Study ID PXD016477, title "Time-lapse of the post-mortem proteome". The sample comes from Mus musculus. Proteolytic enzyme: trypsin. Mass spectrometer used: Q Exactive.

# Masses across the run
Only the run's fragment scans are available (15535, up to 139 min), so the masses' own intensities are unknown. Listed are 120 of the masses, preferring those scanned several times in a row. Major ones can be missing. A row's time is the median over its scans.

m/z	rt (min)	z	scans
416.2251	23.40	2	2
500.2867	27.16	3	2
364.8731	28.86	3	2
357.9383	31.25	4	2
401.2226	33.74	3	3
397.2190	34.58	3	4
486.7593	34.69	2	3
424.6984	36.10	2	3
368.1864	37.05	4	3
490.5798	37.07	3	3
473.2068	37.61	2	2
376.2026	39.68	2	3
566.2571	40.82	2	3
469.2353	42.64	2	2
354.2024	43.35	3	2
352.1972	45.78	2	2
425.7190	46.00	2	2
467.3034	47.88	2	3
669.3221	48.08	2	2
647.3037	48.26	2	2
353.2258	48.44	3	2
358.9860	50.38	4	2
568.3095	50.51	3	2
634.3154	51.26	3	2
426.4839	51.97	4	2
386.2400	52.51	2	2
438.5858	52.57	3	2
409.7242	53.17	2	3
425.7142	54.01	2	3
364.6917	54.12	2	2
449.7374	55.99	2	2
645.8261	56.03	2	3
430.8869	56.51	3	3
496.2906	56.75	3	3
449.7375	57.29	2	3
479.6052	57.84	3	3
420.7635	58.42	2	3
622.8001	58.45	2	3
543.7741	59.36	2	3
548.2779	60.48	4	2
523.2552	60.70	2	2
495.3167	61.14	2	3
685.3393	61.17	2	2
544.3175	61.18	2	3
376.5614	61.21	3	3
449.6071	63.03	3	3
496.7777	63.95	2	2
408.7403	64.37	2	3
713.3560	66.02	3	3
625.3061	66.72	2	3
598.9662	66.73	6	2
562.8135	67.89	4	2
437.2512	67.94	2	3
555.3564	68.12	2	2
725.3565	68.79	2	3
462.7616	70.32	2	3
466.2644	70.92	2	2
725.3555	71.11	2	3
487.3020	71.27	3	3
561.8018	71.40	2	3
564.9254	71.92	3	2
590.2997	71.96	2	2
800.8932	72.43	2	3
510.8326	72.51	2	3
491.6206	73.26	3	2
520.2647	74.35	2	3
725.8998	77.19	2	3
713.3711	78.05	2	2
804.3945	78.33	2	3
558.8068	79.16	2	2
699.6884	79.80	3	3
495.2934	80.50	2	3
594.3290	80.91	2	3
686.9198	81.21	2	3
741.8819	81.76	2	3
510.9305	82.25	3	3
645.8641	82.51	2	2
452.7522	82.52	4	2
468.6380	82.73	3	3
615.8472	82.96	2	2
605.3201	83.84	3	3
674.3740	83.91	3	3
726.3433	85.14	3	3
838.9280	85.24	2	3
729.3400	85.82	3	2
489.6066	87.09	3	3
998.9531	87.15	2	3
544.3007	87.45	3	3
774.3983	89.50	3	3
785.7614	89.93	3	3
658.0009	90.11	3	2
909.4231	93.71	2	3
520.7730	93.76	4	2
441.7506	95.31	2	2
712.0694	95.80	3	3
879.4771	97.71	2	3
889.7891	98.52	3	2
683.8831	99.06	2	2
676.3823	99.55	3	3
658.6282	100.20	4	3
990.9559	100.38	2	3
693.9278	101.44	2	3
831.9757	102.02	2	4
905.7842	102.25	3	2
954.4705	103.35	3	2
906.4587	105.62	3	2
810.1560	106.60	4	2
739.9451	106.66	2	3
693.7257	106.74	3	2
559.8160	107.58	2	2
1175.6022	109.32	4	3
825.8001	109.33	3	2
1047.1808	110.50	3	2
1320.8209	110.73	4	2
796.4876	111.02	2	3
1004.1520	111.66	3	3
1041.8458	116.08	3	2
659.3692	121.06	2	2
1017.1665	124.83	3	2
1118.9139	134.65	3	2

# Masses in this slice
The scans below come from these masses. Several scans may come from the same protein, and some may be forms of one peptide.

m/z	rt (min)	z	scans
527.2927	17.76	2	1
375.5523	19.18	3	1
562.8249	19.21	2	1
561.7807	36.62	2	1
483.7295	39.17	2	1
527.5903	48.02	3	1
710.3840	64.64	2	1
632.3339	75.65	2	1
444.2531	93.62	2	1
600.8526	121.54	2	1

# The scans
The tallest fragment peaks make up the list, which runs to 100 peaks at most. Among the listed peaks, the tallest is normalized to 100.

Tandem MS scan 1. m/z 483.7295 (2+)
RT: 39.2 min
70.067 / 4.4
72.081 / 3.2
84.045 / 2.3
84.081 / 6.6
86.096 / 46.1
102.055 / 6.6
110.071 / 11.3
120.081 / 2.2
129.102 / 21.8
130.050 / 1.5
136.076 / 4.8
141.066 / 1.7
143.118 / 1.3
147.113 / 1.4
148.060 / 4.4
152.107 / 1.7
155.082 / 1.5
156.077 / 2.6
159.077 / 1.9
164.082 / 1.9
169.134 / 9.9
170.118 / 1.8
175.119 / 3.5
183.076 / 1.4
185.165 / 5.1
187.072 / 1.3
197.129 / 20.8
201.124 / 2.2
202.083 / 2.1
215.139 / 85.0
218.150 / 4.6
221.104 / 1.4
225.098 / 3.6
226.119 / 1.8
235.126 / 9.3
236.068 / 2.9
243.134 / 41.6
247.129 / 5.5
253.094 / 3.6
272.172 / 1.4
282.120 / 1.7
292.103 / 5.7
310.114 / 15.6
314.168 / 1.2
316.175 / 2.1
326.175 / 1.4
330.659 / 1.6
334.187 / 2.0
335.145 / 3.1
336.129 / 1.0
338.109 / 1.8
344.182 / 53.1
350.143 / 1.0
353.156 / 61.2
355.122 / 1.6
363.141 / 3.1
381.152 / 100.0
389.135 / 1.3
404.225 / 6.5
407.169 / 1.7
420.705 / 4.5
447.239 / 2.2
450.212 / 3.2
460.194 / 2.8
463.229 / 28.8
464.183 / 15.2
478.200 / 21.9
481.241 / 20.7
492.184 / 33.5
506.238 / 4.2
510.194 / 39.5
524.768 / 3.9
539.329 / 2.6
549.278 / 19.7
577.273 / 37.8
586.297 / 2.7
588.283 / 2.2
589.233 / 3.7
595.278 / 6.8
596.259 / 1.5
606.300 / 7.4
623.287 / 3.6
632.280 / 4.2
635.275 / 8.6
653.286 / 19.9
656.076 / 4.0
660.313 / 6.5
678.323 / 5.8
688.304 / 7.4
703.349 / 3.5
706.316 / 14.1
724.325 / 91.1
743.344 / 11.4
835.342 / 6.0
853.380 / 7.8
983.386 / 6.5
What each peak is: 70.067 imm. P; 72.081 imm. V; 84.045 imm. E-H2O; 86.096 imm. L/I; 102.055 imm. E; 110.071 imm. H; 130.050 y1-H2O; 148.060 y1; 169.134 internal PV-CO; 197.129 internal PV; 215.139 a2; 225.098 internal DH-CO; 243.134 b2; 247.129 y2; 253.094 internal DH; 310.114 internal GDH; 314.168 b3; 326.175 y3-H2O; 334.187 internal HPV; 344.182 y3; 350.143 internal DHP; 381.152 internal AGDH; 407.169 internal GDHP; 463.229 y4-H2O; 481.241 y4; 623.287 b6; 635.275 y6-H2O; 653.286 y6; 706.316 y7-H2O; 724.325 y7
Interpretation: LEAGDHPVE (prob. 99%)
Source protein: SPARC (Sparc, P07214)

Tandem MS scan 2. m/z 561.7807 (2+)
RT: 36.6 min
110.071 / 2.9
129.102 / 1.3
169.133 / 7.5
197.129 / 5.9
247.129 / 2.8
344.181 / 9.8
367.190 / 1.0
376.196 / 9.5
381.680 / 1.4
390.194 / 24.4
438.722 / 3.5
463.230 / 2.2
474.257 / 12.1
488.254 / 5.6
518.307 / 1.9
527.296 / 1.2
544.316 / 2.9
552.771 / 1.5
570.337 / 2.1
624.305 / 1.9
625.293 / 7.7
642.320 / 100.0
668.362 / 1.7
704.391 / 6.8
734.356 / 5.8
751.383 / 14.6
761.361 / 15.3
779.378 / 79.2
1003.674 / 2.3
Against scan 1, this peptide measures about 156.10 Da heavier. Recurring here: that scan's y2 and y3. Shifted by that mass: scan 1's b6 to 779.378 (b7 here).
What each peak is: 110.071 imm. H; 169.133 internal PV-CO; 197.129 internal PV; 247.129 y2; 344.181 y3; 381.680 b7-NH3++; 390.194 b7++; 438.722 b8++; 463.230 y4-H2O; 488.254 b9++; 527.296 b5; 552.771 p-H2O++; 624.305 b6-H2O; 625.293 b6-NH3; 642.320 b6; 751.383 a7; 779.378 b7
Interpretation: RLEAGDHPVE (prob. 99%)
Source protein: SPARC (Sparc, P07214)

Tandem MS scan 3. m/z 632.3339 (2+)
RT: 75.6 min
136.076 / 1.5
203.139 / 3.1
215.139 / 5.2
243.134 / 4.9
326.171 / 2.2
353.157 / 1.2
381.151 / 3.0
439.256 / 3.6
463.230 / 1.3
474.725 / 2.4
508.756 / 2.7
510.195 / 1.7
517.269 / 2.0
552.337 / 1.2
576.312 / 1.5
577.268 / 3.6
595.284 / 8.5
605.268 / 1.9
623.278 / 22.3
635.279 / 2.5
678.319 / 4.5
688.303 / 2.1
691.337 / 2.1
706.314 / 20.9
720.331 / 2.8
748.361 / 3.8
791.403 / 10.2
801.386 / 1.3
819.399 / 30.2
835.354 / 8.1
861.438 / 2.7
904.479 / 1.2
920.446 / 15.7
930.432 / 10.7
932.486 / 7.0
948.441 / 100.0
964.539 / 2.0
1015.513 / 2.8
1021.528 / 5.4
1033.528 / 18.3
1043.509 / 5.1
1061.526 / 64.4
Against scan 1, this peptide measures about 297.21 Da heavier. Recurring here: that scan's b2 and b6. Moved by the same mass: scan 1's y7 to 1021.528 (y10 here).
What each peak is: 203.139 y2; 215.139 a2; 243.134 b2; 326.171 internal PVE; 381.151 internal AGDH; 439.256 internal PVEL; 463.230 internal HPVE; 474.725 b9++; 552.337 internal PVELL; 595.284 a6; 605.268 b6-H2O; 623.278 b6; 720.331 b7; 791.403 a8; 801.386 b8-H2O; 819.399 b8; 920.446 a9; 930.432 b9-H2O; 932.486 y9-H2O; 948.441 b9; 1021.528 y10; 1033.528 a10; 1043.509 b10-H2O; 1061.526 b10
Interpretation: LEAGDHPVELLA (prob. 99%)
Source protein: SPARC (Sparc, P07214)

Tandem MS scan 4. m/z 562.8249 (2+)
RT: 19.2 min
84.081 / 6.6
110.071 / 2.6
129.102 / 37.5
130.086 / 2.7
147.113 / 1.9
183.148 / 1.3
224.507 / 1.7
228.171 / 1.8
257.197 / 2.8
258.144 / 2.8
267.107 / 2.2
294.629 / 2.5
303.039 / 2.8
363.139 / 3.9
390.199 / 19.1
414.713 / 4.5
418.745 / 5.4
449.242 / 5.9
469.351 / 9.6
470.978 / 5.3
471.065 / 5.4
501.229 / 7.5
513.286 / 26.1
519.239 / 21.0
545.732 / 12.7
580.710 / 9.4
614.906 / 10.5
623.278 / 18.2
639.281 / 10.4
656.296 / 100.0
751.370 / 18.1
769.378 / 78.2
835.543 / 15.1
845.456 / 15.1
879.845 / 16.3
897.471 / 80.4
What each peak is: 84.081 imm. K-NH3; 110.071 imm. H; 129.102 y1-H2O; 130.086 y1-NH3; 147.113 y1; 228.171 b2; 257.197 internal KK; 258.144 y2-H2O; 267.107 internal HE; 390.199 y3; 449.242 y7++; 469.351 b4; 501.229 y4-H2O; 513.286 y8++; 519.239 y4; 639.281 y5-NH3; 656.296 y5; 751.370 y6-H2O; 769.378 y6; 897.471 y7
Interpretation: VKKIHENEK (prob. 99%)
Source protein: SPARC (Sparc, P07214)

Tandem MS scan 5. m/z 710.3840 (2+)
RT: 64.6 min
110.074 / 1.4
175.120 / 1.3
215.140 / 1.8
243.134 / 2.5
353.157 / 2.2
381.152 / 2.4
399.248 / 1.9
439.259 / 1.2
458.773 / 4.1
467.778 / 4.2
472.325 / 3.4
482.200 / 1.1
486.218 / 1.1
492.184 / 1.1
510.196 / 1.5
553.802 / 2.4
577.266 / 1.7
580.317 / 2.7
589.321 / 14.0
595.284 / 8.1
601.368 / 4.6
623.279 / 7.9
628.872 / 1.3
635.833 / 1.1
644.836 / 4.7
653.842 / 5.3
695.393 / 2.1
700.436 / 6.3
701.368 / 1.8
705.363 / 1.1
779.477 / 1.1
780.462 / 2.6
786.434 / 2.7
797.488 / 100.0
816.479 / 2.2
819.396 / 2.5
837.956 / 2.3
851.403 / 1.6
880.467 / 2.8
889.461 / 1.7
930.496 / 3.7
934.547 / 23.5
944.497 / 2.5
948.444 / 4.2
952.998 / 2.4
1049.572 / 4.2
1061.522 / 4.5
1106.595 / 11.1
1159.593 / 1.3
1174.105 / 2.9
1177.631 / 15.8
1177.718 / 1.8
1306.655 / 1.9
Relative to scan 3, this peptide measures about 156.10 Da heavier. The peaks in common include that scan's b2, b6, b8, b9 and b10. Moved by the same mass: that scan's y10 to 1177.631 (y11 here).
What each peak is: 175.120 y1; 215.140 a2; 243.134 b2; 381.152 internal AGDH; 399.248 y7++; 439.259 internal PVEL; 458.773 y8-H2O++; 467.778 y8++; 472.325 y4; 486.218 b5; 553.802 y10++; 580.317 y11-H2O++; 589.321 y11++; 595.284 a6; 601.368 y5; 623.279 b6; 644.836 y12-H2O++; 653.842 y12++; 700.436 y6; 779.477 y7-H2O; 780.462 y7-NH3; 797.488 y7; 819.396 b8; 934.547 y8; 948.444 b9; 1049.572 y9; 1061.522 b10; 1106.595 y10; 1177.631 y11
Interpretation: LEAGDHPVELLAR (prob. 99%)
Source protein: SPARC (Sparc, P07214)

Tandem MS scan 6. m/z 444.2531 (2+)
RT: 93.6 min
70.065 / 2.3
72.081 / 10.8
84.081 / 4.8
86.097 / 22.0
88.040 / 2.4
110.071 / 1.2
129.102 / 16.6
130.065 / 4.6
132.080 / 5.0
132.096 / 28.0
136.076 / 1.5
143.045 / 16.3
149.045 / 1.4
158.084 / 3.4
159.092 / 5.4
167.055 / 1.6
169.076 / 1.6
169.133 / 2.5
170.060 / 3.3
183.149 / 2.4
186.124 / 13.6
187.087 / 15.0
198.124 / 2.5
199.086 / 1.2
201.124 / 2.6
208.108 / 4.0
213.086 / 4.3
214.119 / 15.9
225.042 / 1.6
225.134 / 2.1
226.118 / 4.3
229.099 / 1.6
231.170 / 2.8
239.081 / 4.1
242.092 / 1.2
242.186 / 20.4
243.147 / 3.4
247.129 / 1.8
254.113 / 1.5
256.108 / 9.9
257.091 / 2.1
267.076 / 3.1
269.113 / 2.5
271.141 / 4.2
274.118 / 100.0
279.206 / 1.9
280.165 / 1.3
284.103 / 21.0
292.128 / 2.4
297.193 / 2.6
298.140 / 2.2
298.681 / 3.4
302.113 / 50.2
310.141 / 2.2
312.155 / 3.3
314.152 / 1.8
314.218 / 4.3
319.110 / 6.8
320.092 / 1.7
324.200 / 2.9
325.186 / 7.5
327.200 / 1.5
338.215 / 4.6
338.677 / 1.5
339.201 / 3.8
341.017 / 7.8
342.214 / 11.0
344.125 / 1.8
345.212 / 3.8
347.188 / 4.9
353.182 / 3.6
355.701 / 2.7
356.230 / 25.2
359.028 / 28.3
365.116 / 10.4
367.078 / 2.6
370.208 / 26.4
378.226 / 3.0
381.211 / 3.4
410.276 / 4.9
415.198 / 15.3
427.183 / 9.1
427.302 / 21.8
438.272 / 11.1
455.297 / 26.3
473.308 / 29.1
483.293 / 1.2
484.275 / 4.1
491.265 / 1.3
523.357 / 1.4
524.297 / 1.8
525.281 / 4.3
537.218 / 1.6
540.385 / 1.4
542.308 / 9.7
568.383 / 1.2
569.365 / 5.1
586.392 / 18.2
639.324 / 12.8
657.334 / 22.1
What each peak is: 72.081 imm. V; 84.081 imm. K-NH3; 86.097 imm. L/I; 88.040 a1; 159.092 imm. W; 231.170 y2; 274.118 a2; 284.103 b2-H2O; 302.113 b2; 327.200 y3-H2O; 342.214 internal KNV; 345.212 y3; 356.230 internal LKN; 378.226 y6-NH3++; 415.198 b3; 455.297 y4-H2O; 473.308 y4; 525.281 b4-H2O; 542.308 internal WLKN; 569.365 y5-NH3; 586.392 y5; 639.324 b5-H2O; 657.334 b5
Interpretation: DWLKNVL (prob. 80%)
Source protein: SPARC (Sparc, P07214), if the peptide is right

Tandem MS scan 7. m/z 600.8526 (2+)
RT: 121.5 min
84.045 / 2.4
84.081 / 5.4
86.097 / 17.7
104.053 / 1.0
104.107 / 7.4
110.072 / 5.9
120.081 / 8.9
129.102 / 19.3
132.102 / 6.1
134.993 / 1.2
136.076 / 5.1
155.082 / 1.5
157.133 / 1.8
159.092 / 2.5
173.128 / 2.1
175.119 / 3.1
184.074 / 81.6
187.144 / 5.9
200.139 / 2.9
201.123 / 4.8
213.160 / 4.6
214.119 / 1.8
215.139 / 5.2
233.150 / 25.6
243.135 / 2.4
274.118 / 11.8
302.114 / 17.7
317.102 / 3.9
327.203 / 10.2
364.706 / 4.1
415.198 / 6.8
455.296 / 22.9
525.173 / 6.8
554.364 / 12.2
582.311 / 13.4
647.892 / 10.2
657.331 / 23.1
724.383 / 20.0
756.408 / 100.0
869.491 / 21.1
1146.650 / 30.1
What each peak is: 84.081 imm. K-NH3; 86.097 imm. L/I; 132.102 y1; 159.092 imm. W; 173.128 internal VT-CO; 201.123 internal VT; 213.160 internal VL; 214.119 internal NV; 215.139 y2-H2O; 233.150 y2; 274.118 a2; 302.114 b2; 327.203 internal NVL; 415.198 b3; 455.296 internal LKNV; 657.331 b5; 756.408 b6; 869.491 b7
Interpretation: DWLKNVLVTL (prob. 99%)
Source protein: SPARC (Sparc, P07214)

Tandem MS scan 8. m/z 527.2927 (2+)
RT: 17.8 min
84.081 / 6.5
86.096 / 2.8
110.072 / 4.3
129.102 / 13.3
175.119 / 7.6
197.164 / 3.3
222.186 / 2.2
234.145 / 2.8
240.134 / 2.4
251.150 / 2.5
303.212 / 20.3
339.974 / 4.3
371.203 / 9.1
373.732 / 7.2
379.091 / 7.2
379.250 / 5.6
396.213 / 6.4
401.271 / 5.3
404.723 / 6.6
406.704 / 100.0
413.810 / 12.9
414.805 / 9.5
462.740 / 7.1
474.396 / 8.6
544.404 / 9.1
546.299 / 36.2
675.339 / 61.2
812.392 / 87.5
What each peak is: 84.081 imm. K-NH3; 86.096 imm. L/I; 110.072 imm. H; 175.119 y1; 251.150 internal IH; 303.212 y2; 379.250 b3; 406.704 y6++; 546.299 y4; 675.339 y5; 812.392 y6
Interpretation: KIHENEKR (prob. 98%)
Source protein: SPARC (Sparc, P07214)

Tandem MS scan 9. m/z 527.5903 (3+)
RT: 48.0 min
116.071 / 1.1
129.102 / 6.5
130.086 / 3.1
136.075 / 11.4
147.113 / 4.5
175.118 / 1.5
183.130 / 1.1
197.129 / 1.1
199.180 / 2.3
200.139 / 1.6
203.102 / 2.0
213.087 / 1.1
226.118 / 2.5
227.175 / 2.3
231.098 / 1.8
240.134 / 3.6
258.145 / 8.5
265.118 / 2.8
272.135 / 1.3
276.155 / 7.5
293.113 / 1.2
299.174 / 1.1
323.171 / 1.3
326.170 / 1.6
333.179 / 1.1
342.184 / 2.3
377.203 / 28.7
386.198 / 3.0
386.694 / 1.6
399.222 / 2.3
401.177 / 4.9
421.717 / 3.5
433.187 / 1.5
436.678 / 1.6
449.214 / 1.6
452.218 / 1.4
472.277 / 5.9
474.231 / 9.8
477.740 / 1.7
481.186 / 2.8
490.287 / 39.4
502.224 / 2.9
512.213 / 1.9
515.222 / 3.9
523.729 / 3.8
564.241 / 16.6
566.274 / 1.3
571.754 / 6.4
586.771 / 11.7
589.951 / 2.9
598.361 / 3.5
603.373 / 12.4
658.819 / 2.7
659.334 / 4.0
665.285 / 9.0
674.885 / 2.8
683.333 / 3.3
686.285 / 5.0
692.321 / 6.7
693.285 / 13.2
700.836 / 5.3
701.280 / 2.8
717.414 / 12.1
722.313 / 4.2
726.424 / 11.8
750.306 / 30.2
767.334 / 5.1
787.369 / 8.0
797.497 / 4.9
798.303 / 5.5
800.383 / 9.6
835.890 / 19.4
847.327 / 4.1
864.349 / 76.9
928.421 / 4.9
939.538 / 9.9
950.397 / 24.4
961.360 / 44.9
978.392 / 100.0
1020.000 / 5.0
What each peak is: 129.102 y1-H2O; 130.086 y1-NH3; 136.075 imm. Y; 147.113 y1; 199.180 internal LL-CO; 203.102 internal TE-CO; 213.087 internal TE-H2O; 227.175 internal LL; 231.098 internal TE; 258.145 y2-H2O; 265.118 a2; 272.135 internal RD; 276.155 y2; 293.113 b2; 377.203 y3; 401.177 internal ERD; 449.214 b3; 472.277 y4-H2O; 481.186 b8-NH3++; 490.287 y4; 564.241 b4; 603.373 y5; 665.285 a5; 693.285 b5; 700.836 y12-NH3++; 717.414 y6; 722.313 a6; 750.306 b6; 847.327 b7-NH3; 864.349 b7; 950.397 a8; 961.360 b8-NH3; 978.392 b8
Interpretation: YERDEGNNLLTEK (prob. 99%)
Source protein: SPARC (Sparc, P07214)

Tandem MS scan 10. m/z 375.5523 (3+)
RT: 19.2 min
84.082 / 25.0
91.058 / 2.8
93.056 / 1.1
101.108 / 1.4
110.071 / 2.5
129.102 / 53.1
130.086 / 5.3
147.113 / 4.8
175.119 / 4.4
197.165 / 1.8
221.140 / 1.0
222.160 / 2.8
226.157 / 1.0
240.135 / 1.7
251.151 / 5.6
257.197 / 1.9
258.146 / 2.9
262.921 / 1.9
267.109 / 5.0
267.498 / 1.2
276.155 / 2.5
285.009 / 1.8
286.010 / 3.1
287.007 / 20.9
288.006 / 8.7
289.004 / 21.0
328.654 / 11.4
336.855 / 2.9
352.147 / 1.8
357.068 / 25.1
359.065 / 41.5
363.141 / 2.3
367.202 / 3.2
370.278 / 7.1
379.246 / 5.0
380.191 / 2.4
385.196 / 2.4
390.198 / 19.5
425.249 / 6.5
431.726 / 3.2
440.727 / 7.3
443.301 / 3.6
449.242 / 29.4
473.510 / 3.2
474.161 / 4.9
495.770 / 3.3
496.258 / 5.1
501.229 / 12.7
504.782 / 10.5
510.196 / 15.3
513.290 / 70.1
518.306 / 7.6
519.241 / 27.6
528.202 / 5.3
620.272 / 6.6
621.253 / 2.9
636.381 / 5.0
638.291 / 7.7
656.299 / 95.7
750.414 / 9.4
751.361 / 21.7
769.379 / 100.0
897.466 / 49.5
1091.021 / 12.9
Same neutral mass as scan 4, at another charge and at about the same time. Recurring here: that scan's y1, y3, y4, y5, y6, y7++ and y8++.
What each peak is: 84.082 imm. K-NH3; 101.108 imm. K; 110.071 imm. H; 129.102 y1-H2O; 130.086 y1-NH3; 147.113 y1; 251.151 internal IH; 257.197 internal KK; 258.146 y2-H2O; 267.109 internal HE; 276.155 y2; 328.654 y5++; 370.278 internal KKI; 379.246 internal KIH; 380.191 internal IHE; 385.196 y6++; 390.198 y3; 425.249 b7++; 440.727 y7-NH3++; 449.242 y7++; 501.229 y4-H2O; 504.782 y8-NH3++; 510.196 internal HENE; 513.290 y8++; 519.241 y4; 638.291 y5-H2O; 656.299 y5; 769.379 y6
Interpretation: VKKIHENEK (prob. 99%)
Source protein: SPARC (Sparc, P07214)

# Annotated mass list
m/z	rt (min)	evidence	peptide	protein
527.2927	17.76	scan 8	KIHENEKR	Sparc
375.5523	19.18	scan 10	VKKIHENEK	Sparc
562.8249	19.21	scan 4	VKKIHENEK	Sparc
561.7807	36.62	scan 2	RLEAGDHPVE	Sparc
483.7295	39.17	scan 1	LEAGDHPVE	Sparc
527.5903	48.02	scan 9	YERDEGNNLLTEK	Sparc
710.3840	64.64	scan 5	LEAGDHPVELLAR	Sparc
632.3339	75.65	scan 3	LEAGDHPVELLA	Sparc
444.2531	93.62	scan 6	DWLKNVL (uncertain)	Sparc, if the peptide is right
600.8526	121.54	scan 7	DWLKNVLVTL	Sparc

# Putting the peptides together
- Scans 1, 2, 3, 4, 5, 7, 8, 9 and 10: 8 peptides of SPARC (Sparc, P07214). These scans cover residues 168-190 and 195-217 of its 302 residues. Scan 6 may belong here too.